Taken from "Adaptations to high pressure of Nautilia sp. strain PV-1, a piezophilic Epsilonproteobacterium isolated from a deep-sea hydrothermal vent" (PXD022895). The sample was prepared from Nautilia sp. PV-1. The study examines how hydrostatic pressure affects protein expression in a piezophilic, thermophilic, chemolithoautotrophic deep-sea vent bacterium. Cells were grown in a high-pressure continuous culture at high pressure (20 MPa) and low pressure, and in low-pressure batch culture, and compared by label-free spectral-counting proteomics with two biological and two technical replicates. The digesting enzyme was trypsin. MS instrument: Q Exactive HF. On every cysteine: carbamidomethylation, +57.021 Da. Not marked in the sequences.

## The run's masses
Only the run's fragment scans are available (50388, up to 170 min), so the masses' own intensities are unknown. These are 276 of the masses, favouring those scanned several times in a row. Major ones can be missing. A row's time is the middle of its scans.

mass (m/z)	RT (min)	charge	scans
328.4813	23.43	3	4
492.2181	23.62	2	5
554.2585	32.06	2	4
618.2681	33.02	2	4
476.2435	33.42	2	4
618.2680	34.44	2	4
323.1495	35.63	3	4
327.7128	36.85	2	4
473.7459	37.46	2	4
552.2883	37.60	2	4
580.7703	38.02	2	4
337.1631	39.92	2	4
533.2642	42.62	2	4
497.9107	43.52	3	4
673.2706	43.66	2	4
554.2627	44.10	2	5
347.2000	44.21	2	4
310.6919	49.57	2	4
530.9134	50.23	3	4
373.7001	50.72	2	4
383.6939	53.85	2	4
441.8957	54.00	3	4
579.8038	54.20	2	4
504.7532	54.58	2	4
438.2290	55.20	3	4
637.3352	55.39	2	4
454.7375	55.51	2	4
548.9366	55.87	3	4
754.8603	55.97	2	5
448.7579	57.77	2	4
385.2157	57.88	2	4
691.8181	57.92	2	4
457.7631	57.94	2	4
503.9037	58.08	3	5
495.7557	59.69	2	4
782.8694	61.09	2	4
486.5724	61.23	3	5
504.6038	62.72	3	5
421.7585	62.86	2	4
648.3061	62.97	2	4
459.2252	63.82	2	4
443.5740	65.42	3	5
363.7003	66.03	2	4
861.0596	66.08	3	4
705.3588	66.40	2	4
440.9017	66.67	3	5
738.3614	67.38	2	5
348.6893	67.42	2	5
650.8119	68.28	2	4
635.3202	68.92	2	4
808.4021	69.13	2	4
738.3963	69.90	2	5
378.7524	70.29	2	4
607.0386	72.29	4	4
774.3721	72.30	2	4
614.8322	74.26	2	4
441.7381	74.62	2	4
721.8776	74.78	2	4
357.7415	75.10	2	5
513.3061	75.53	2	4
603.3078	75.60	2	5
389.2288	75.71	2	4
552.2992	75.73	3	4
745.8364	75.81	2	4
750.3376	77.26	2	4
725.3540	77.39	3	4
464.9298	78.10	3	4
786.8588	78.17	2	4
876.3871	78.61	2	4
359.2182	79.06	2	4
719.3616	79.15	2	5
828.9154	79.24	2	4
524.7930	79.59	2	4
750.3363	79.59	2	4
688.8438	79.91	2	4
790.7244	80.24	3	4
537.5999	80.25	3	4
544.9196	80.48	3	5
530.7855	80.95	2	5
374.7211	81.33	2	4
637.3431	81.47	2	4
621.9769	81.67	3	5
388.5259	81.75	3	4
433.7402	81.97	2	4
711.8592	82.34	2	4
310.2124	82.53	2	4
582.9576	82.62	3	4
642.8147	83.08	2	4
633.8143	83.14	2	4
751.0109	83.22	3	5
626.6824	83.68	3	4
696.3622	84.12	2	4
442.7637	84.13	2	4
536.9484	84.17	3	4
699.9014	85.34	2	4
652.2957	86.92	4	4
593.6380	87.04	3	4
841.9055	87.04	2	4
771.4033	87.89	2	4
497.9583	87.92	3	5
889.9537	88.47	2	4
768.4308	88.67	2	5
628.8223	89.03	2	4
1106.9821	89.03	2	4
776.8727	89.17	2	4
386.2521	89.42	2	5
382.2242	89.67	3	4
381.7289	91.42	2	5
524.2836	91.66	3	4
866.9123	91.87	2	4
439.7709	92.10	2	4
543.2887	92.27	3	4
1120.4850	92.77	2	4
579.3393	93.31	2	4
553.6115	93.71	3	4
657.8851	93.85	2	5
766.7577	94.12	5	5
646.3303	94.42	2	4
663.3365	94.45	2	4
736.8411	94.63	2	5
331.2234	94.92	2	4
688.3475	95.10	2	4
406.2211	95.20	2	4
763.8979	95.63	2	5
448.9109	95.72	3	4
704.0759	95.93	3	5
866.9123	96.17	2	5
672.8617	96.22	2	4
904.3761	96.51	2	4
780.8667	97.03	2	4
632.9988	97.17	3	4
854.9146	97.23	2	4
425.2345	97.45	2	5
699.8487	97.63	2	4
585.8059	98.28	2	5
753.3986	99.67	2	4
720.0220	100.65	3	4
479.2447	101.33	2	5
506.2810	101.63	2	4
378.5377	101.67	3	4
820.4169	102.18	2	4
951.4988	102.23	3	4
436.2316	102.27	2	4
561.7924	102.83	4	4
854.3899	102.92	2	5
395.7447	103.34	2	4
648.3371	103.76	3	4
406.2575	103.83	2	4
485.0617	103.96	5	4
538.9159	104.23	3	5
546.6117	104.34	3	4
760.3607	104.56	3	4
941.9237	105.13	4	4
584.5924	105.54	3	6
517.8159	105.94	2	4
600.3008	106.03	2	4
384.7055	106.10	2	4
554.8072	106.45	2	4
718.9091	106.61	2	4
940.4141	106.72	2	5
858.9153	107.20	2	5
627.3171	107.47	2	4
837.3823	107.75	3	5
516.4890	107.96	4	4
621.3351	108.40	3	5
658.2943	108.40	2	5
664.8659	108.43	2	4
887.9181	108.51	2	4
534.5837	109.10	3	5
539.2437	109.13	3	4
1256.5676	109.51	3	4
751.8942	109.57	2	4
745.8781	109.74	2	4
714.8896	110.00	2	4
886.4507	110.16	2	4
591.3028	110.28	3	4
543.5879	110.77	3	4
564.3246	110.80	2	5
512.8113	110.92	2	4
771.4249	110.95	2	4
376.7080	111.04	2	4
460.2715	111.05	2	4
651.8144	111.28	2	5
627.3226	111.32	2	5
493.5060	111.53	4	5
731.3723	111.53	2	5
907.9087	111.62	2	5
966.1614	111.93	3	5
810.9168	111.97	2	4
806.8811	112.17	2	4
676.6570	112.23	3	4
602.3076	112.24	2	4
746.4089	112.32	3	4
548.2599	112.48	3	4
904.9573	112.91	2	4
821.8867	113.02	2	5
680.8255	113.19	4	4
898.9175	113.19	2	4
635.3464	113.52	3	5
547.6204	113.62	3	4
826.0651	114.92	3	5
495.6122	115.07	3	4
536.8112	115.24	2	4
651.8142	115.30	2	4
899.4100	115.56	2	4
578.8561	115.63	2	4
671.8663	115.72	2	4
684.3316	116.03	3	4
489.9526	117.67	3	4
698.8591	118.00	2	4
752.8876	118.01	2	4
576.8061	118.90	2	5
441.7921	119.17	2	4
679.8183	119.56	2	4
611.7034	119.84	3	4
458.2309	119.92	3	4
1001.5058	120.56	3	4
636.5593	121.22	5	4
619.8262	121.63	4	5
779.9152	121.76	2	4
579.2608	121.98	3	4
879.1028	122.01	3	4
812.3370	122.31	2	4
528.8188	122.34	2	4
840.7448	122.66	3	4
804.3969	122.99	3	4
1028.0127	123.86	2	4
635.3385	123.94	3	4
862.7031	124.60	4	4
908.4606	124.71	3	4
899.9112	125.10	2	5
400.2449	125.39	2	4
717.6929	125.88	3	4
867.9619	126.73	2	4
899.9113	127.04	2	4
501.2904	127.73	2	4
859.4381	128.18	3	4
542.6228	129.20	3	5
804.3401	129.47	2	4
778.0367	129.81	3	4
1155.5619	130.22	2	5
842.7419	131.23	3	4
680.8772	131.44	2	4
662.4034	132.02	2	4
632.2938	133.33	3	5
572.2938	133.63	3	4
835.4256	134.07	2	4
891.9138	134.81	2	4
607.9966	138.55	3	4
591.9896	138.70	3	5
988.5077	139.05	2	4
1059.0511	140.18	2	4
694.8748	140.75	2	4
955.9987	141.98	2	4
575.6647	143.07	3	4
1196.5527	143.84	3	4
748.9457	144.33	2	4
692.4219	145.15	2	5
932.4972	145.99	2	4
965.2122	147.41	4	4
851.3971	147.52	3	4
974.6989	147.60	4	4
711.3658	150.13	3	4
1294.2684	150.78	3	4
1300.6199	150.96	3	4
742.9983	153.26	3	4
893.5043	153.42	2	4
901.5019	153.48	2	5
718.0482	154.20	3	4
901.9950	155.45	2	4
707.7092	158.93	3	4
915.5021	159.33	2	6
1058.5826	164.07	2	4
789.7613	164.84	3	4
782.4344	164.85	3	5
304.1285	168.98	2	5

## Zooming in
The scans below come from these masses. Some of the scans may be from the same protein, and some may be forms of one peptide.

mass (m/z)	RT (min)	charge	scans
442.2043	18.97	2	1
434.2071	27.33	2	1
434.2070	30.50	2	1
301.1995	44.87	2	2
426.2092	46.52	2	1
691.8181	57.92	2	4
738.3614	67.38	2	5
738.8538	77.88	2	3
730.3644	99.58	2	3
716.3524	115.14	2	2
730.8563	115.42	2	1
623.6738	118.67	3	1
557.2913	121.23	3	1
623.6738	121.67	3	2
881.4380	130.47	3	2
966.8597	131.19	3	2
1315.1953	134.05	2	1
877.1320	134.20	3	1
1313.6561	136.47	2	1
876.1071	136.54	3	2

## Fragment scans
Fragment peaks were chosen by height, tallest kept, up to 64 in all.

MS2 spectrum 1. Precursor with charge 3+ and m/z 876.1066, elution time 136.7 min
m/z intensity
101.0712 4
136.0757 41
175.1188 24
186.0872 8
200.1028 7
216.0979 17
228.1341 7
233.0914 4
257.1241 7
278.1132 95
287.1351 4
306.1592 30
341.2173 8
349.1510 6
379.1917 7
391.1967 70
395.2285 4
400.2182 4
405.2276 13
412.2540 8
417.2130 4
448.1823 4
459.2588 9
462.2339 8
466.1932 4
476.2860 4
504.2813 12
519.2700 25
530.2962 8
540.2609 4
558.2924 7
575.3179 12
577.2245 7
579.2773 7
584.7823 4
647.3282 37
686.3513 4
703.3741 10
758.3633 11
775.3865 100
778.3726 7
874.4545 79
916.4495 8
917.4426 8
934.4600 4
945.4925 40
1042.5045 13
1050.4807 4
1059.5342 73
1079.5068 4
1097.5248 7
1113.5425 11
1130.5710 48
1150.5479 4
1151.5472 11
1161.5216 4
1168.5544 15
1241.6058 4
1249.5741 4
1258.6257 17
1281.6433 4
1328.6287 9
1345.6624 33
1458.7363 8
Assignments: 175.1188 = y1 +R, 306.1592 = y2 +M, 405.2276 = y3 +V, 519.2700 = y4 +N, 647.3282 = y5 +Q, 775.3865 = y6 +Q, 874.4545 = y7 +V, 945.4925 = y8 +A, 1059.5342 = y9 +N, 1130.5710 = y10 +A, 1258.6257 = y11 +Q, 1345.6624 = y12 +S, 1458.7363 = y13 +L, 278.1132 = b2 +YN, 391.1967 = b3 +L, 504.2813 = b4 +L, 575.3179 = b5 +A, 703.3741 = b6 +Q, 934.4600 = b9 +SGS, 1097.5248 = b10 +Y, 1168.5544 = b11 +A, 1281.6433 = b12 +L, 758.3633 = y6-NH3, 1042.5045 = y9-NH3, 1113.5425 = y10-NH3, 1241.6058 = y11-NH3, 1328.6287 = y12-NH3, 558.2924 = b5-NH3, 686.3513 = b6-NH3, 916.4495 = b9-H2O, 917.4426 = b9-NH3, 1079.5068 = b10-H2O, 1150.5479 = b11-H2O, 476.2860 = a4, 186.0872 = internal-AN, 200.1028 = internal-AQ, 216.0979 = internal-QS, 228.1341 = internal-NL, 257.1241 = internal-QQ, 287.1351 = internal-AQS, 341.2173 = internal-NLL, 400.2182 = internal-LAQS, 412.2540 = internal-NLLA, 101.0712 = imm. Q, 136.0757 = imm. Y
Candidate sequences:
* YNLLAQSGSYALSQANAVQQNVMR - almost certain, 99%

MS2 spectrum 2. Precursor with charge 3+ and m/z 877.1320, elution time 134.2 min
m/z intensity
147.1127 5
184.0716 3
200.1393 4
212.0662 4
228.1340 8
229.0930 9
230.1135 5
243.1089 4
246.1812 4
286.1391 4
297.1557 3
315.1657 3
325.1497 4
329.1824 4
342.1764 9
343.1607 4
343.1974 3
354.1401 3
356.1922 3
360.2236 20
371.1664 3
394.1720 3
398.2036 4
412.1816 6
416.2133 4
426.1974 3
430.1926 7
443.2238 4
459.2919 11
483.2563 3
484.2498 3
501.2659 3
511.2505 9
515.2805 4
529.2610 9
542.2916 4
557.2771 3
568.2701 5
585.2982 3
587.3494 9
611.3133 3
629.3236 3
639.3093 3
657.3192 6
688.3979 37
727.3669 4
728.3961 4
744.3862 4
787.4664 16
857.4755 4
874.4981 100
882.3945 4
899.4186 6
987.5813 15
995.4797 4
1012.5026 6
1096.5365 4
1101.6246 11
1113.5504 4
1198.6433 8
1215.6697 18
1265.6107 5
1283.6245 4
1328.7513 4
Assignments: 147.1127 = y1 +K, 246.1812 = y2 +V, 360.2236 = y3 +N, 459.2919 = y4 +V, 587.3494 = y5 +Q, 688.3979 = y6 +T, 787.4664 = y7 +V, 874.4981 = y8 +S, 987.5813 = y9 +I, 1101.6246 = y10 +N, 1215.6697 = y11 +N, 1328.7513 = y12 +I, 286.1391 = b3 +GDI, 343.1607 = b4 +G, 430.1926 = b5 +S, 529.2610 = b6 +V, 657.3192 = b7 +Q, 899.4186 = b9 +NQ, 1012.5026 = b10 +L, 343.1974 = y3-NH3, 857.4755 = y8-NH3, 1198.6433 = y11-NH3, 325.1497 = b4-H2O, 412.1816 = b5-H2O, 511.2505 = b6-H2O, 639.3093 = b7-H2O, 882.3945 = b9-NH3, 995.4797 = b10-NH3, 315.1657 = a4, 501.2659 = a6, 629.3236 = a7, 200.1393 = internal-VQ-CO, 228.1340 = internal-VQ, 229.0930 = internal-NN, 230.1135 = internal-TQ, 243.1089 = internal-QN, 329.1824 = internal-TIN, 342.1764 = internal-VQN, 356.1922 = internal-NQL, 371.1664 = internal-QNQ, 416.2133 = internal-STIN, 443.2238 = internal-TINN, 484.2498 = internal-QNQL
Candidate sequences:
* GDIGSVQNQLVSTINNISVTQVNVK selected as M+2 - more likely than not, 80%
* GDIGSVQN(+0.98)QLVSTINNISVTQVNVK selected as M+1 - less likely, 5%
* none of these - less likely, 15%

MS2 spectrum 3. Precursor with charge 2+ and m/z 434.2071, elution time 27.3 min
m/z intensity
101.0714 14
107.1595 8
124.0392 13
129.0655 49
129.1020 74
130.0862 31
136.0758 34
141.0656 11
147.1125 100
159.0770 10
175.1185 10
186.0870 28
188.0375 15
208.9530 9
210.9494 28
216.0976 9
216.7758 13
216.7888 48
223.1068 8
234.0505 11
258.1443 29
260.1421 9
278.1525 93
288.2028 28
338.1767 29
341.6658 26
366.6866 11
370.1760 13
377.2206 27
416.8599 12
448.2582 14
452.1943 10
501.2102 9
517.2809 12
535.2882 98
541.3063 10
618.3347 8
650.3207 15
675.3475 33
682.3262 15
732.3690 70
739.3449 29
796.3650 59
Assignments: 147.1125 = y1 +K, 278.1525 = y2 +M, 377.2206 = y3 +V, 448.2582 = y4 +A, 535.2882 = y5 +S, 682.3262 = y6 +M(+15.99), 341.6658 = y6++, 739.3449 = y7 +G, 370.1760 = y7++, 796.3650 = y8 +G, 129.0655 = b2 +AG, 186.0870 = b3 +G, 129.1020 = y1-H2O, 130.0862 = y1-NH3, 260.1421 = y2-H2O, 517.2809 = y5-H2O, 675.3475 = y7-CH4SO, 338.1767 = y7-CH4SO++, 732.3690 = y8-CH4SO, 101.0714 = a2, 141.0656 = internal-SA-H2O, 159.0770 = internal-SA, 258.1443 = internal-SAV
Candidate sequences:
* AGGM(+15.99)SAVMK - almost certain, 99%

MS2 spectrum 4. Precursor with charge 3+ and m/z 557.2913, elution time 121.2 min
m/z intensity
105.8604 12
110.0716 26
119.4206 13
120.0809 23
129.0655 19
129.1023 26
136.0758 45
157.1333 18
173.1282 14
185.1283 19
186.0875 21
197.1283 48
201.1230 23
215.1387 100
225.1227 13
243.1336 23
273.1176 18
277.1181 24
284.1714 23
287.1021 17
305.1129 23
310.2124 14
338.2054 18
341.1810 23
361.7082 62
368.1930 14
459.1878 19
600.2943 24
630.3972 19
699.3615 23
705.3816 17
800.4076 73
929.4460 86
Assignments: 284.1714 = y2 +HK, 600.2943 = y5 +MNA, 699.3615 = y6 +V, 800.4076 = y7 +T, 929.4460 = y8 +E, 243.1336 = b2 +EI, 129.1023 = y1-H2O, 225.1227 = b2-H2O, 338.2054 = b3-H2O, 215.1387 = a2, 157.1333 = internal-IA-CO, 173.1282 = internal-SI-CO, 185.1283 = internal-IA, 186.0875 = internal-AN, 201.1230 = internal-SI, 273.1176 = internal-ANS, 110.0716 = imm. H
Candidate sequences:
* EIIANSIETVMNAHK - highly likely, 90%

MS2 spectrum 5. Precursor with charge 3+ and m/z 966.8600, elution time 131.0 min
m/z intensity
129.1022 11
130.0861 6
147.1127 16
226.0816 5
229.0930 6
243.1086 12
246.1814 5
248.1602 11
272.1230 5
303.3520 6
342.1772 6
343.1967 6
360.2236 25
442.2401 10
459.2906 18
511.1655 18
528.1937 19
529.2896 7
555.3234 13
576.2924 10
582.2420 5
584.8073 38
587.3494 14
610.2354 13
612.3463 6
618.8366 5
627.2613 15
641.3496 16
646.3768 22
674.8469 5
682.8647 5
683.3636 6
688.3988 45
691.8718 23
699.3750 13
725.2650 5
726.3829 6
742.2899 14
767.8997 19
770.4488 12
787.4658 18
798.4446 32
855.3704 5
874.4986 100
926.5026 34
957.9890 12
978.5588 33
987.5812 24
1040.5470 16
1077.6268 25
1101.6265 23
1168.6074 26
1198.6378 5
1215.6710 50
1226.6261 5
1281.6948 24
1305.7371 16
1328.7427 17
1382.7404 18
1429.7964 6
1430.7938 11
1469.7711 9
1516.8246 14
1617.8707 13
Assignments: 147.1127 = y1 +K, 246.1814 = y2 +V, 360.2236 = y3 +N, 459.2906 = y4 +V, 587.3494 = y5 +Q, 688.3988 = y6 +T, 787.4658 = y7 +V, 874.4986 = y8 +S, 987.5812 = y9 +I, 1101.6265 = y10 +N, 1215.6710 = y11 +N, 1328.7427 = y12 +I, 1429.7964 = y13 +T, 1516.8246 = y14 +S, 442.2401 = b4, 555.3234 = b5 +I, 612.3463 = b6 +G, 699.3750 = b7 +S, 798.4446 = b8 +V, 926.5026 = b9 +Q, 1040.5470 = b10 +N, 1168.6074 = b11 +Q, 584.8073 = b11++, 1281.6948 = b12 +L, 641.3496 = b12++, 129.1022 = y1-H2O, 130.0861 = y1-NH3, 343.1967 = y3-NH3, 1198.6378 = y11-NH3, 576.2924 = b11-NH3++, 770.4488 = a8, 229.0930 = internal-NN, 243.1086 = internal-QN, 342.1772 = internal-VQN, 1430.7938 = y13 isotope
Candidate sequences:
* IRGDIGSVQNQLVSTINNISVTQVNVK selected as M+2 - highly likely, 90%

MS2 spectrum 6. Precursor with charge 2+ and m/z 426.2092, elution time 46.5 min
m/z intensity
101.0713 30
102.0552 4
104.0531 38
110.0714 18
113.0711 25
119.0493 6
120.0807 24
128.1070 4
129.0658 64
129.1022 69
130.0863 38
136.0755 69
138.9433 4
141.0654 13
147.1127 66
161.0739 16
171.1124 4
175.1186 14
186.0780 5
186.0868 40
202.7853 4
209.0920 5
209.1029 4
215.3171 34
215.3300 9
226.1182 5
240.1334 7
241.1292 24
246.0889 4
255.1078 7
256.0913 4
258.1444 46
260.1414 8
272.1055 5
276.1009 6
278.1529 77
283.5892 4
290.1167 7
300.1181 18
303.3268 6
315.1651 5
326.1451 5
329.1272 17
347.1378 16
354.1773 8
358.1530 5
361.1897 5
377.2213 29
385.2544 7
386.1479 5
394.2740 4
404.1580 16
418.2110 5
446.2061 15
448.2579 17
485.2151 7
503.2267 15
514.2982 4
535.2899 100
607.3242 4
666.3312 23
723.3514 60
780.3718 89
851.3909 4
Relative to scan 3, the neutral mass is about 16.00 Da lighter. Shared peaks include scan 3's b2, b3, y1, y2, y3, y4 and y5. Moved by the same mass: that scan's y6 to 666.3312, y7 to 723.3514, y8 to 780.3718.
Assignments: 147.1127 = y1 +K, 278.1529 = y2 +M, 377.2213 = y3 +V, 448.2579 = y4 +A, 535.2899 = y5 +S, 666.3312 = y6 +M, 723.3514 = y7 +G, 780.3718 = y8 +G, 129.0658 = b2 +AG, 186.0868 = b3 +G, 404.1580 = b5 +MS, 129.1022 = y1-H2O, 130.0863 = y1-NH3, 260.1414 = y2-H2O, 386.1479 = b5-H2O, 101.0713 = a2, 171.1124 = internal-AV, 240.1334 = internal-SAV-H2O, 246.0889 = internal-GGM, 258.1444 = internal-SAV, 272.1055 = internal-MSA-H2O, 276.1009 = internal-GMS, 290.1167 = internal-MSA, 347.1378 = internal-GMSA, 104.0531 = imm. M
Candidate sequences:
* AGGMSAVMK - almost certain, 99%

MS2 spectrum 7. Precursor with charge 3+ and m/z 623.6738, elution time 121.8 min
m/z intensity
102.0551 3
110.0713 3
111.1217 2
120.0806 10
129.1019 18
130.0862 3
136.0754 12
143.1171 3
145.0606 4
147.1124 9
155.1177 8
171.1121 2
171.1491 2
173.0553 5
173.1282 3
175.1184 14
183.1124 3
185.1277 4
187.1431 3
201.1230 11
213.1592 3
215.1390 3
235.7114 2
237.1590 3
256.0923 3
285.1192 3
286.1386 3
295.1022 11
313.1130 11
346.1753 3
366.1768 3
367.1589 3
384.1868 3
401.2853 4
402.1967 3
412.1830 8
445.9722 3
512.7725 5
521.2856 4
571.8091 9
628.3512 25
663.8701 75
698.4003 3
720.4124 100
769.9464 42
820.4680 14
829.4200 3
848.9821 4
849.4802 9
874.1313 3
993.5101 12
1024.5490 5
Assignments: 175.1184 = y1 +R, 401.2853 = y3 +LL, 521.2856 = y8++, 571.8091 = y9++ +T, 628.3512 = y10++ +L, 663.8701 = y11++ +A, 720.4124 = y12++ +L, 769.9464 = y13++ +V, 820.4680 = y14++ +T, 848.9821 = y15++ +G, 173.0553 = b2 +GN(+0.98), 512.7725 = y8-NH3++, 313.1130 = b4-H2O, 412.1830 = b5-H2O, 145.0606 = a2, 173.1282 = internal-TV-CO, 183.1124 = internal-TV-H2O, 185.1277 = internal-LA, 187.1431 = internal-LT-CO, 201.1230 = internal-TV, 213.1592 = internal-VL, 215.1390 = internal-LT, 102.0551 = imm. E
Candidate sequences:
* GN(+0.98)GTVLALTPEREELLR - highly likely, 90%

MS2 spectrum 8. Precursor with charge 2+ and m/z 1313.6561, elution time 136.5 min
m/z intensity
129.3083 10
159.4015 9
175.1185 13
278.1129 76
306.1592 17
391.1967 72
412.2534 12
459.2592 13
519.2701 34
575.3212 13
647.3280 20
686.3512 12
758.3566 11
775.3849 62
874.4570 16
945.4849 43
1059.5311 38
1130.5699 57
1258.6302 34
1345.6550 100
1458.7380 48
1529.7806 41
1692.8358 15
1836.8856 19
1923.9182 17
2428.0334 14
The same neutral mass as scan 1, in a different charge state and at about the same time. The peaks in common include scan 1's y6, y7, y8, y9, y10, y11, y12 and y13.
Assignments: 175.1185 = y1 +R, 306.1592 = y2 +M, 519.2701 = y4 +NV, 647.3280 = y5 +Q, 775.3849 = y6 +Q, 874.4570 = y7 +V, 945.4849 = y8 +A, 1059.5311 = y9 +N, 1130.5699 = y10 +A, 1258.6302 = y11 +Q, 1345.6550 = y12 +S, 1458.7380 = y13 +L, 1529.7806 = y14 +A, 1692.8358 = y15 +Y, 1836.8856 = y17 +GS, 1923.9182 = y18 +S, 278.1129 = b2 +YN, 391.1967 = b3 +L, 575.3212 = b5 +LA, 758.3566 = y6-NH3, 686.3512 = b6-NH3, 412.2534 = internal-NLLA
Candidate sequences:
* YNLLAQSGSYALSQANAVQQNVMR - almost certain, 99%

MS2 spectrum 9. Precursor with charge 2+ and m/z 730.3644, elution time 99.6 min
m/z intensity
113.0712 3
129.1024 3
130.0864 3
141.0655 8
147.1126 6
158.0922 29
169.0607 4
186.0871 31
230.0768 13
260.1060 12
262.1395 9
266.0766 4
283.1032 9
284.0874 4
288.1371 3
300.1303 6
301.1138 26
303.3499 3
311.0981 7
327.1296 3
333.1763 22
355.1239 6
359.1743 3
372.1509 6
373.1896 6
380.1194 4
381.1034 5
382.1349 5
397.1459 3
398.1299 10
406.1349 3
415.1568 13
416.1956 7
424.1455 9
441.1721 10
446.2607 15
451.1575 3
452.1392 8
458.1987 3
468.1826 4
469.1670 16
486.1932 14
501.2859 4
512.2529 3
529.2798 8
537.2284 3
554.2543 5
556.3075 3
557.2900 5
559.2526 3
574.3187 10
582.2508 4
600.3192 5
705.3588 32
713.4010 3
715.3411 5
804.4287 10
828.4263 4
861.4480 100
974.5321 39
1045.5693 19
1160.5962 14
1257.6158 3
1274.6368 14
Assignments: 147.1126 = y1 +K, 262.1395 = y2 +D, 333.1763 = y3 +A, 446.2607 = y4 +I, 574.3187 = y5 +Q, 705.3588 = y6 +M, 804.4287 = y7 +V, 861.4480 = y8 +G, 974.5321 = y9 +I, 1045.5693 = y10 +A, 1160.5962 = y11 +D, 1274.6368 = y12 +N, 186.0871 = b2 +NA, 300.1303 = b3 +N, 415.1568 = b4 +D, 486.1932 = b5 +A, 129.1024 = y1-H2O, 130.0864 = y1-NH3, 556.3075 = y5-H2O, 557.2900 = y5-NH3, 1257.6158 = y12-NH3, 169.0607 = b2-NH3, 283.1032 = b3-NH3, 397.1459 = b4-H2O, 398.1299 = b4-NH3, 468.1826 = b5-H2O, 469.1670 = b5-NH3, 582.2508 = b6-NH3, 158.0922 = a2, 458.1987 = a5, 230.0768 = internal-ND, 260.1060 = internal-MQ, 288.1371 = internal-GVM, 301.1138 = internal-AND, 359.1743 = internal-VMQ, 372.1509 = internal-ANDA, 373.1896 = internal-MQI, 416.1956 = internal-GVMQ
Candidate sequences:
* NANDAIGVMQIADK - almost certain, 99%

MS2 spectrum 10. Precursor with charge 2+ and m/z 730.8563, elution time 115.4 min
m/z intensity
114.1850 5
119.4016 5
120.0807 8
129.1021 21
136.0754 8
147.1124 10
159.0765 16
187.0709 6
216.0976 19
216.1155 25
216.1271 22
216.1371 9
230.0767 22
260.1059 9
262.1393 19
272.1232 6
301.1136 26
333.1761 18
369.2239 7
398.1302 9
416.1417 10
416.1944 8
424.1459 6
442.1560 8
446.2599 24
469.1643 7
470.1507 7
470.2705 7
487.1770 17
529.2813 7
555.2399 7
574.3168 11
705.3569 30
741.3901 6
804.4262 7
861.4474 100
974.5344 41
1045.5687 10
Against scan 9, the neutral mass is about 0.98 Da heavier. Shared peaks include scan 9's y3, y4, y5, y6, y7, y8, y9 and y10. Moved by the same mass: that scan's b2 to 187.0709, b3 to 301.1136, b4 to 416.1417, b5 to 487.1770.
Assignments: 147.1124 = y1 +K, 262.1393 = y2 +D, 333.1761 = y3 +A, 446.2599 = y4 +I, 574.3168 = y5 +Q, 705.3569 = y6 +M, 804.4262 = y7 +V, 861.4474 = y8 +G, 974.5344 = y9 +I, 1045.5687 = y10 +A, 187.0709 = b2 +N(+0.98)A, 301.1136 = b3 +N, 416.1417 = b4 +D, 487.1770 = b5 +A, 129.1021 = y1-H2O, 398.1302 = b4-H2O, 469.1643 = b5-H2O, 470.1507 = b5-NH3, 159.0765 = a2, 230.0767 = internal-ND, 260.1059 = internal-MQ, 416.1944 = internal-GVMQ
Candidate sequences:
* N(+0.98)ANDAIGVMQIADK - highly likely, 95%

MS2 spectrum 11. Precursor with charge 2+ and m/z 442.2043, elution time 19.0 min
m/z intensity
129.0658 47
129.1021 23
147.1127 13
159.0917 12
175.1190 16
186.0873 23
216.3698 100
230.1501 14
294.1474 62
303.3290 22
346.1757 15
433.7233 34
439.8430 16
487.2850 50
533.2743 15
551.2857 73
Compared with scan 3, this peptide measures about 15.99 Da heavier. Shared peaks include scan 3's b2, b3 and y1. Shifted by that mass: scan 3's y2 to 294.1474, y5 to 551.2857.
Assignments: 147.1127 = y1 +K, 294.1474 = y2 +M(+15.99), 551.2857 = y5 +SAV, 129.0658 = b2 +AG, 186.0873 = b3 +G, 129.1021 = y1-H2O, 230.1501 = y2-CH4SO, 487.2850 = y5-CH4SO, 533.2743 = y5-H2O
Candidate sequences:
* AGGM(+15.99)SAVM(+15.99)K - almost certain, 99%

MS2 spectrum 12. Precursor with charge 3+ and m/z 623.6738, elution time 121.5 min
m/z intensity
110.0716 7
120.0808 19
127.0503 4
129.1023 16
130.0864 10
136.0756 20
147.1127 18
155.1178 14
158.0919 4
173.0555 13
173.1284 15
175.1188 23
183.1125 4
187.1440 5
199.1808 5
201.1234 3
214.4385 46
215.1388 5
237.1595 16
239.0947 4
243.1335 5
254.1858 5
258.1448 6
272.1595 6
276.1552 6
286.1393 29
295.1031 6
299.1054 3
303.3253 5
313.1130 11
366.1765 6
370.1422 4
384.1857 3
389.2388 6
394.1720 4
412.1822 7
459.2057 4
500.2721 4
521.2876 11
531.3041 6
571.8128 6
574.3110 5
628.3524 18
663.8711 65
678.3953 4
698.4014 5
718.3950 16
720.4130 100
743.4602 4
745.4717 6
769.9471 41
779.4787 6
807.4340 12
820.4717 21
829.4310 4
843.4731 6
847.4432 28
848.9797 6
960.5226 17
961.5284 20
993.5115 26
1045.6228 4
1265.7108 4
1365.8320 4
The same precursor as scan 7 and at about the same time. The peaks in common include scan 7's y8++, y9++, y10++, y11++, y12++, y13++, y14++ and y15++.
Assignments: 175.1188 = y1 +R, 521.2876 = y8++, 571.8128 = y9++ +T, 628.3524 = y10++ +L, 663.8711 = y11++ +A, 720.4130 = y12++ +L, 769.9471 = y13++ +V, 820.4717 = y14++ +T, 848.9797 = y15++ +G, 173.0555 = b2 +GN(+0.98), 158.0919 = y1-NH3, 313.1130 = b4-H2O, 412.1822 = b5-H2O, 173.1284 = internal-TV-CO, 183.1125 = internal-TV-H2O, 187.1440 = internal-LT-CO, 201.1234 = internal-TV, 215.1388 = internal-LT, 243.1335 = internal-EL, 258.1448 = internal-GTV
Candidate sequences:
* GN(+0.98)GTVLALTPEREELLR - highly likely, 90%

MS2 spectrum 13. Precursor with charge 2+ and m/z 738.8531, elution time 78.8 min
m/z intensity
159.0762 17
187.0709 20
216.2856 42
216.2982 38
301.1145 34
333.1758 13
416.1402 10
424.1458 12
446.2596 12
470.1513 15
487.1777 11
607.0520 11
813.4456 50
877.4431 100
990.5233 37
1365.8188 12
Against scan 10, the neutral mass is about 15.99 Da heavier. The peaks in common include scan 10's b2, b3, b4, b5, y3 and y4. Shifted by that mass: scan 10's y8 to 877.4431, y9 to 990.5233.
Assignments: 333.1758 = y3 +ADK, 446.2596 = y4 +I, 877.4431 = y8, 990.5233 = y9 +I, 187.0709 = b2 +N(+0.98)A, 301.1145 = b3 +N, 416.1402 = b4 +D, 487.1777 = b5 +A, 813.4456 = y8-CH4SO, 470.1513 = b5-NH3, 159.0762 = a2
Candidate sequences:
* N(+0.98)ANDAIGVM(+15.99)QIADK - highly likely, 95%

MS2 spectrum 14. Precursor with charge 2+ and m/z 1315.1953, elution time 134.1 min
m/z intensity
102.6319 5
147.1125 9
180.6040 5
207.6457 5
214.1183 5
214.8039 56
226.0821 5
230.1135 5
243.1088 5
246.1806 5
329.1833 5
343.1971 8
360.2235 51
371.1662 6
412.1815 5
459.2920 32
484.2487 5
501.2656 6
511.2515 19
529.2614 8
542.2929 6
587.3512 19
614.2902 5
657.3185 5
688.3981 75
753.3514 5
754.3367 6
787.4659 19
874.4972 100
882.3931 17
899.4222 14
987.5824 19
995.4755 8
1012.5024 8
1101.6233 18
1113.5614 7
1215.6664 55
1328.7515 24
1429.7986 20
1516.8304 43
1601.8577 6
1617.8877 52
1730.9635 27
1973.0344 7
Assignments: 147.1125 = y1 +K, 246.1806 = y2 +V, 360.2235 = y3 +N, 459.2920 = y4 +V, 587.3512 = y5 +Q, 688.3981 = y6 +T, 787.4659 = y7 +V, 874.4972 = y8 +S, 987.5824 = y9 +I, 1101.6233 = y10 +N, 1215.6664 = y11 +N, 1328.7515 = y12 +I, 1429.7986 = y13 +T, 1516.8304 = y14 +S, 529.2614 = b6, 657.3185 = b7 +Q, 899.4222 = b9 +NQ, 1012.5024 = b10 +L, 343.1971 = y3-NH3, 412.1815 = b5-H2O, 511.2515 = b6-H2O, 753.3514 = b8-H2O, 754.3367 = b8-NH3, 882.3931 = b9-NH3, 995.4755 = b10-NH3, 501.2656 = a6, 214.1183 = internal-VN, 230.1135 = internal-TQ, 243.1088 = internal-QN, 329.1833 = internal-TIN, 371.1662 = internal-QNQ, 484.2487 = internal-QNQL
Candidate sequences:
* GDIGSVQNQLVSTINNISVTQVNVK selected as M+2 - highly likely, 85%
* none of these - less likely, 15%

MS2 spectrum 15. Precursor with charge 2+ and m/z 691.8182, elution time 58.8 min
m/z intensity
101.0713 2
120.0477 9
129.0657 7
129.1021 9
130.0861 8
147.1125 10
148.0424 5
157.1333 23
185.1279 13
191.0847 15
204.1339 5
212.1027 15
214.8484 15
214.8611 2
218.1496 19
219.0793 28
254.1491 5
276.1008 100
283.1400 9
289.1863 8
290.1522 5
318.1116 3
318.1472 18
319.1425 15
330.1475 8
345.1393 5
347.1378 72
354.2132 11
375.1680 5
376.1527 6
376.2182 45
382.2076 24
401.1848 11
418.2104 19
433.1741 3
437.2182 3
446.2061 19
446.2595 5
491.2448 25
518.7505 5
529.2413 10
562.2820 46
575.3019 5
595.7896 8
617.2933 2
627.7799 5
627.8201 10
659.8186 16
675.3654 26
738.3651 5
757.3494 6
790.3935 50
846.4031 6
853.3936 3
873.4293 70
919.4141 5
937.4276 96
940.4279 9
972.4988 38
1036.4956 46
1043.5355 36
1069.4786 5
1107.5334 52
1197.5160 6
Assignments: 147.1125 = y1 +K, 218.1496 = y2 +A, 289.1863 = y3 +A, 376.2182 = y4 +S, 491.2448 = y5 +D, 562.2820 = y6 +A, 675.3654 = y7 +I, 790.3935 = y8 +D, 937.4276 = y9 +M(+15.99), 1036.4956 = y10 +V, 518.7505 = y10++, 1107.5334 = y11 +A, 129.0657 = b2 +GA, 276.1008 = b3 +M(+15.99), 347.1378 = b4 +A, 446.2061 = b5 +V, 129.1021 = y1-H2O, 130.0861 = y1-NH3, 873.4293 = y9-CH4SO, 919.4141 = y9-H2O, 972.4988 = y10-CH4SO, 1043.5355 = y11-CH4SO, 212.1027 = b3-CH4SO, 283.1400 = b4-CH4SO, 382.2076 = b5-CH4SO, 529.2413 = b6-CH4SO, 757.3494 = b8-CH4SO, 101.0713 = a2, 319.1425 = a4, 418.2104 = a5, 659.8186 = precursor-CH4SO++, 157.1333 = internal-IA-CO, 185.1279 = internal-IA, 191.0847 = internal-AM(+15.99)-CO, 219.0793 = internal-AM(+15.99), 318.1472 = internal-M(+15.99)AV, 345.1393 = internal-ADSA, 376.1527 = internal-M(+15.99)DI, 433.1741 = internal-AVM(+15.99)D
Candidate sequences:
* GAM(+15.99)AVM(+15.99)DIADSAAK - almost certain, 99%

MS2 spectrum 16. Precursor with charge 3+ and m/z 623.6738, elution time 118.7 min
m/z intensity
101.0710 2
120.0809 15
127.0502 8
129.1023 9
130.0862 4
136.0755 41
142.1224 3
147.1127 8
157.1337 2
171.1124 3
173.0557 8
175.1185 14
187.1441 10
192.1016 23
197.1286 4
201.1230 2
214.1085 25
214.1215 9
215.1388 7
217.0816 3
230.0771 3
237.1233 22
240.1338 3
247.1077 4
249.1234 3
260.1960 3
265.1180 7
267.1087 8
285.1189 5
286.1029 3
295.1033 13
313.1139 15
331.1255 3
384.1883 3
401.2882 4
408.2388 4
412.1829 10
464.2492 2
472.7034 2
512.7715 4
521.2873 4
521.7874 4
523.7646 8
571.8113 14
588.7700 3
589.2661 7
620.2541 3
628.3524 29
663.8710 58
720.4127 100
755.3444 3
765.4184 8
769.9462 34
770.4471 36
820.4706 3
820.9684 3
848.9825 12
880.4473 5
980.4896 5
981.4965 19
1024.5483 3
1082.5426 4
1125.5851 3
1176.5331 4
The same precursor as scan 7, but 3 min earlier. Recurring here: scan 7's y8++, y9++, y10++, y11++, y12++, y13++, y14++ and y15++.
Assignments: 175.1185 = y1 +R, 401.2882 = y3 +LL, 408.2388 = y6++ +REE, 521.2873 = y8++ +PE, 571.8113 = y9++ +T, 628.3524 = y10++ +L, 663.8710 = y11++ +A, 720.4127 = y12++ +L, 769.9462 = y13++ +V, 820.4706 = y14++ +T, 848.9825 = y15++ +G, 173.0557 = b2 +GN(+0.98), 230.0771 = b3 +G, 331.1255 = b4 +T, 464.2492 = y7-NH3++, 1024.5483 = y8-NH3, 512.7715 = y8-NH3++, 1125.5851 = y9-NH3, 313.1139 = b4-H2O, 412.1829 = b5-H2O, 187.1441 = internal-LT-CO, 197.1286 = internal-LT-H2O, 201.1230 = internal-TV, 215.1388 = internal-LT, 521.7874 = y8++ isotope, 770.4471 = y13++ isotope, 820.9684 = y14++ isotope
Candidate sequences:
* GN(+0.98)GTVLALTPEREELLR - almost certain, 98%

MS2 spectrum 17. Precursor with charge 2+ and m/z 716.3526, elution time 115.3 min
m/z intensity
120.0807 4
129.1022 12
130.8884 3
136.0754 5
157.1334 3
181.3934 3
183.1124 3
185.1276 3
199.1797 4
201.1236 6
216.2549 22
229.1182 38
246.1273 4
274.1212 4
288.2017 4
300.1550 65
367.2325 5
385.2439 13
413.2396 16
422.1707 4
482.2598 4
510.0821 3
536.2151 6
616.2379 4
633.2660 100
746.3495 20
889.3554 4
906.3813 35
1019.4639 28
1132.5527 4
Assignments: 422.1707 = y3 +CDK, 536.2151 = y4 +N, 633.2660 = y5 +P, 746.3495 = y6 +I, 906.3813 = y7 +C, 1019.4639 = y8 +I, 1132.5527 = y9 +L, 229.1182 = b2 +LD, 300.1550 = b3 +A, 413.2396 = b4 +L, 129.1022 = y1-H2O, 616.2379 = y5-NH3, 889.3554 = y7-NH3, 201.1236 = a2, 385.2439 = a4, 157.1334 = internal-AL-CO, 185.1276 = internal-AL, 246.1273 = internal-IC-CO, 274.1212 = internal-IC
Candidate sequences:
* LDALICIPNCDK - almost certain, 99%

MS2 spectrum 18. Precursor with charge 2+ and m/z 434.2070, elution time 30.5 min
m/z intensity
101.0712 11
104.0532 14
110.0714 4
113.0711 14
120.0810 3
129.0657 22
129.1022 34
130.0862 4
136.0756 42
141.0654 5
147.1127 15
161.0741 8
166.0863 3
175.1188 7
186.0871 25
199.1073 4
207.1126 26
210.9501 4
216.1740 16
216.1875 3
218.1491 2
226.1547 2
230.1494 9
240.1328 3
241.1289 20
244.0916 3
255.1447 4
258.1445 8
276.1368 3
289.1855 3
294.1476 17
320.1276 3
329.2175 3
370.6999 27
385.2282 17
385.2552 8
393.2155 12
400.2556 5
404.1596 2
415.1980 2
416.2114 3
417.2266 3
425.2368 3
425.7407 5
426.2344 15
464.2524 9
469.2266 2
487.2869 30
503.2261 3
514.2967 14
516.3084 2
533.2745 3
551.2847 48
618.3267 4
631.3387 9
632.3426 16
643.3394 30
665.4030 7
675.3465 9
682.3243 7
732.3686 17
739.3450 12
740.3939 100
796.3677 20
The same precursor as scan 3, but 3 min later. A modification may sit on another residue here, which would move the fragments between the two sites. The peaks in common include scan 3's b2, b3, y1, y6, y7 and y8.
Assignments: 147.1127 = y1 +K, 294.1476 = y2 +M(+15.99), 393.2155 = y3 +V, 464.2524 = y4 +A, 551.2847 = y5 +S, 682.3243 = y6 +M, 739.3450 = y7 +G, 796.3677 = y8 +G, 129.0657 = b2 +AG, 186.0871 = b3 +G, 404.1596 = b5 +MS, 129.1022 = y1-H2O, 130.0862 = y1-NH3, 230.1494 = y2-CH4SO, 276.1368 = y2-H2O, 329.2175 = y3-CH4SO, 400.2556 = y4-CH4SO, 487.2869 = y5-CH4SO, 533.2745 = y5-H2O, 618.3267 = y6-CH4SO, 675.3465 = y7-CH4SO, 732.3686 = y8-CH4SO, 101.0712 = a2, 240.1328 = internal-SAV-H2O, 258.1445 = internal-SAV, 104.0532 = imm. M
Candidate sequences:
* AGGMSAVM(+15.99)K - almost certain, 99%
Further peaks fit a co-eluting peptide: KPEELPR, charge 2, m/z 434.75; its peaks: 175.1188 = y1, 226.1547 = b2, 385.2552 = y3, 514.2967 = y4, 643.3394 = y5, 740.3939 = y6

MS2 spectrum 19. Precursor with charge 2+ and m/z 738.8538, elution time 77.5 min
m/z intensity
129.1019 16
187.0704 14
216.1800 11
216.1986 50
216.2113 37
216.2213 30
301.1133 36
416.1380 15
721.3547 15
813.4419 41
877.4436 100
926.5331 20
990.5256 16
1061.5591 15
Same precursor as scan 13. Shared peaks include scan 13's b2, b3, b4, y8 and y9.
Assignments: 721.3547 = y6, 877.4436 = y8 +GV, 990.5256 = y9 +I, 1061.5591 = y10 +A, 187.0704 = b2 +N(+0.98)A, 301.1133 = b3 +N, 416.1380 = b4 +D, 129.1019 = y1-H2O, 813.4419 = y8-CH4SO, 926.5331 = y9-CH4SO
Candidate sequences:
* N(+0.98)ANDAIGVM(+15.99)QIADK - highly likely, 85%
* none of these - less likely, 15%

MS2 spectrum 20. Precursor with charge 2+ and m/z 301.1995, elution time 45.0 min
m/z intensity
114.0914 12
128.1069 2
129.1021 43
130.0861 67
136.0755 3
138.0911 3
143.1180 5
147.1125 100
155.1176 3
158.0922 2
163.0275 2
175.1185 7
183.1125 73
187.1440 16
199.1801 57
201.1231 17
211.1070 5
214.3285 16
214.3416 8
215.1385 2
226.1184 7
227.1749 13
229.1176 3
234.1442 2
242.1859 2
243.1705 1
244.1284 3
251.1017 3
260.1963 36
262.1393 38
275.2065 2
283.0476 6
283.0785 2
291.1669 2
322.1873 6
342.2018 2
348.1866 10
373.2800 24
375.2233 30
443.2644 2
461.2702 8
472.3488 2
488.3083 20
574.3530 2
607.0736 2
Assignments: no ion series assigned
Candidate sequences: no reliable match

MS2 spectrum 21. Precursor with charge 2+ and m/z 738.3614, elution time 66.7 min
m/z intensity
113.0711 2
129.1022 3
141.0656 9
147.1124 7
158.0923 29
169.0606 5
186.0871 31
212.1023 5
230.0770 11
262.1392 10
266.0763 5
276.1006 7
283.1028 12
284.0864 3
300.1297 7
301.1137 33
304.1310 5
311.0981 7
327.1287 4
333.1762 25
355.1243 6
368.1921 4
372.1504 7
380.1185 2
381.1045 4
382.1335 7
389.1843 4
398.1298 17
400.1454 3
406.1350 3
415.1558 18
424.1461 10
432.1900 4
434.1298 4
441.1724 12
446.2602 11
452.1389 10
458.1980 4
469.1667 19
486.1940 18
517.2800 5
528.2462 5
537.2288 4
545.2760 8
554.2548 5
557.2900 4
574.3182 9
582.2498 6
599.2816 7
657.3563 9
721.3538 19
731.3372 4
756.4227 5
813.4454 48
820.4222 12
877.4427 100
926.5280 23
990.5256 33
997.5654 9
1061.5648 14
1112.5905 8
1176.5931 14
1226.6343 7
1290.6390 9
Relative to scan 13, this peptide measures about 0.98 Da lighter. Recurring here: scan 13's y3, y4, y8 and y9. Shifted by that mass: scan 13's b2 to 186.0871, b3 to 300.1297, b4 to 415.1558, b5 to 486.1940.
Assignments: 147.1124 = y1 +K, 262.1392 = y2 +D, 333.1762 = y3 +A, 446.2602 = y4 +I, 574.3182 = y5 +Q, 721.3538 = y6 +M(+15.99), 820.4222 = y7 +V, 877.4427 = y8 +G, 990.5256 = y9 +I, 1061.5648 = y10 +A, 1176.5931 = y11 +D, 1290.6390 = y12 +N, 186.0871 = b2 +NA, 300.1297 = b3 +N, 415.1558 = b4 +D, 486.1940 = b5 +A, 599.2816 = b6 +I, 129.1022 = y1-H2O, 557.2900 = y5-NH3, 657.3563 = y6-CH4SO, 756.4227 = y7-CH4SO, 813.4454 = y8-CH4SO, 926.5280 = y9-CH4SO, 997.5654 = y10-CH4SO, 1112.5905 = y11-CH4SO, 1226.6343 = y12-CH4SO, 169.0606 = b2-NH3, 283.1028 = b3-NH3, 398.1298 = b4-NH3, 469.1667 = b5-NH3, 582.2498 = b6-NH3, 158.0923 = a2, 458.1980 = a5, 230.0770 = internal-ND, 276.1006 = internal-M(+15.99)Q, 301.1137 = internal-AND, 304.1310 = internal-GVM(+15.99), 372.1504 = internal-ANDA, 389.1843 = internal-M(+15.99)QI, 432.1900 = internal-GVM(+15.99)Q
Candidate sequences:
* NANDAIGVM(+15.99)QIADK - almost certain, 99%

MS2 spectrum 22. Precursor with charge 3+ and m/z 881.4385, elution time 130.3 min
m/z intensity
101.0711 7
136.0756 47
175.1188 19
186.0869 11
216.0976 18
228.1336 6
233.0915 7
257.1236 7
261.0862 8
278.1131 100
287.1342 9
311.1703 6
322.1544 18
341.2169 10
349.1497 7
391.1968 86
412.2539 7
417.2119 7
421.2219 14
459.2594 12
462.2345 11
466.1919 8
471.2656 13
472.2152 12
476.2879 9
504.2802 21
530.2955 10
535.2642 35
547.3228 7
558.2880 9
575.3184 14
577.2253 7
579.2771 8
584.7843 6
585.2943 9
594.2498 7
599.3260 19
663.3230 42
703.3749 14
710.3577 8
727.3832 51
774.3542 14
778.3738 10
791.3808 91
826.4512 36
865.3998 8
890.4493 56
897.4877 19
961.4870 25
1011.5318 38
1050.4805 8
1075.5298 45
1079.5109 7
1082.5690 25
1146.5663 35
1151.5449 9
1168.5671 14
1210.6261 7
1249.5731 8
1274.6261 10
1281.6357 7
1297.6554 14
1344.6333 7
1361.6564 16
Against scan 1, this peptide measures about 16.00 Da heavier. Recurring here: scan 1's b2, b3, b4, b5, b6, b11, b12 and y1. Moved by the same mass: scan 1's y2 to 322.1544, y3 to 421.2219, y4 to 535.2642, y5 to 663.3230, y6 to 791.3808.
Assignments: 175.1188 = y1 +R, 322.1544 = y2 +M(+15.99), 421.2219 = y3 +V, 535.2642 = y4 +N, 663.3230 = y5 +Q, 791.3808 = y6 +Q, 890.4493 = y7 +V, 961.4870 = y8 +A, 1075.5298 = y9 +N, 1146.5663 = y10 +A, 1274.6261 = y11 +Q, 1361.6564 = y12 +S, 278.1131 = b2 +YN, 391.1968 = b3 +L, 504.2802 = b4 +L, 575.3184 = b5 +A, 703.3749 = b6 +Q, 1168.5671 = b11, 1281.6357 = b12 +L, 471.2656 = y4-CH4SO, 599.3260 = y5-CH4SO, 727.3832 = y6-CH4SO, 774.3542 = y6-NH3, 826.4512 = y7-CH4SO, 897.4877 = y8-CH4SO, 1011.5318 = y9-CH4SO, 1082.5690 = y10-CH4SO, 1210.6261 = y11-CH4SO, 1297.6554 = y12-CH4SO, 1344.6333 = y12-NH3, 261.0862 = b2-NH3, 558.2880 = b5-NH3, 1079.5109 = b10-H2O, 1151.5449 = b11-NH3, 476.2879 = a4, 547.3228 = a5, 186.0869 = internal-AN, 216.0976 = internal-QS, 228.1336 = internal-NL, 257.1236 = internal-QQ, 287.1342 = internal-AQS, 341.2169 = internal-NLL, 412.2539 = internal-NLLA, 101.0711 = imm. Q, 136.0756 = imm. Y
Candidate sequences:
* YNLLAQSGSYALSQANAVQQNVM(+15.99)R - almost certain, 99%

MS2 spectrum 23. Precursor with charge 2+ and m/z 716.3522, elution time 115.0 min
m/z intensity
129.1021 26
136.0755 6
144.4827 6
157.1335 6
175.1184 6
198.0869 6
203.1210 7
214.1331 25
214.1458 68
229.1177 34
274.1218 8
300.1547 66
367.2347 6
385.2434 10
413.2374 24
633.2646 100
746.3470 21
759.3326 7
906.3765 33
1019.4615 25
The same precursor as scan 17 and at about the same time. Recurring here: that scan's b2, b3, b4, y5, y6, y7 and y8.
Assignments: 633.2646 = y5, 746.3470 = y6 +I, 906.3765 = y7 +C, 1019.4615 = y8 +I, 229.1177 = b2 +LD, 300.1547 = b3 +A, 413.2374 = b4 +L, 129.1021 = y1-H2O, 385.2434 = a4, 274.1218 = internal-IC
Candidate sequences:
* LDALICIPNCDK - almost certain, 99%

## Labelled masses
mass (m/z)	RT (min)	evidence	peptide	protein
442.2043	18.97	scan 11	AGGM(+15.99)SAVM(+15.99)K	ilvD
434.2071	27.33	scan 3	AGGM(+15.99)SAVMK	ilvD
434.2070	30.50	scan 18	AGGMSAVM(+15.99)K	ilvD
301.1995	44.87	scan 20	not assigned	-
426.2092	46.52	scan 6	AGGMSAVMK	ilvD
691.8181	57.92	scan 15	GAM(+15.99)AVM(+15.99)DIADSAAK	a variant or close relative of Flagellin (B9L6L0)
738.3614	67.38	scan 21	NANDAIGVM(+15.99)QIADK	a variant or close relative of Flagellin (B9L6L0)
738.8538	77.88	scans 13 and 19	N(+0.98)ANDAIGVM(+15.99)QIADK	a variant or close relative of Flagellin (B9L6L0)
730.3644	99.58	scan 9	NANDAIGVMQIADK	a variant or close relative of Flagellin (B9L6L0)
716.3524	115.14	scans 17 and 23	LDALICIPNCDK	ilvD
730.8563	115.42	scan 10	N(+0.98)ANDAIGVMQIADK	a variant or close relative of Flagellin (B9L6L0)
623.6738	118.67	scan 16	GN(+0.98)GTVLALTPEREELLR	ilvD
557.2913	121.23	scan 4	EIIANSIETVMNAHK	ilvD
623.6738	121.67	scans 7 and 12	GN(+0.98)GTVLALTPEREELLR	ilvD
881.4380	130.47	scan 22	YNLLAQSGSYALSQANAVQQNVM(+15.99)R	a variant or close relative of Flagellin (B9L6L0)
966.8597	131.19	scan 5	IRGDIGSVQNQLVSTINNISVTQVNVK selected as M+2	a variant or close relative of Flagellin (B9L6L0)
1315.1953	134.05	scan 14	GDIGSVQNQLVSTINNISVTQVNVK selected as M+2	a variant or close relative of Flagellin (B9L6L0)
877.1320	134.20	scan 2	GDIGSVQNQLVSTINNISVTQVNVK selected as M+2 (uncertain)	a variant or close relative of Flagellin (B9L6L0)
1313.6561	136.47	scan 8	YNLLAQSGSYALSQANAVQQNVMR	a variant or close relative of Flagellin (B9L6L0)
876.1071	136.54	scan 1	YNLLAQSGSYALSQANAVQQNVMR	a variant or close relative of Flagellin (B9L6L0)

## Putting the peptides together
- Scans 1, 2, 5, 8, 9, 10, 13, 14, 15, 19, 21 and 22: 5 peptides of Flagellin (NAMH_1611, B9L6L0, Nautilia profundicola) or of its close relatives.
- Scans 3, 4, 6, 7, 11, 12, 16, 17, 18 and 23: 4 peptides of Dihydroxy-acid dehydratase (ilvD, B9L6Y0, Nautilia profundicola). These scans cover residues 95-121, 214-230 and 324-332 of its 562 residues.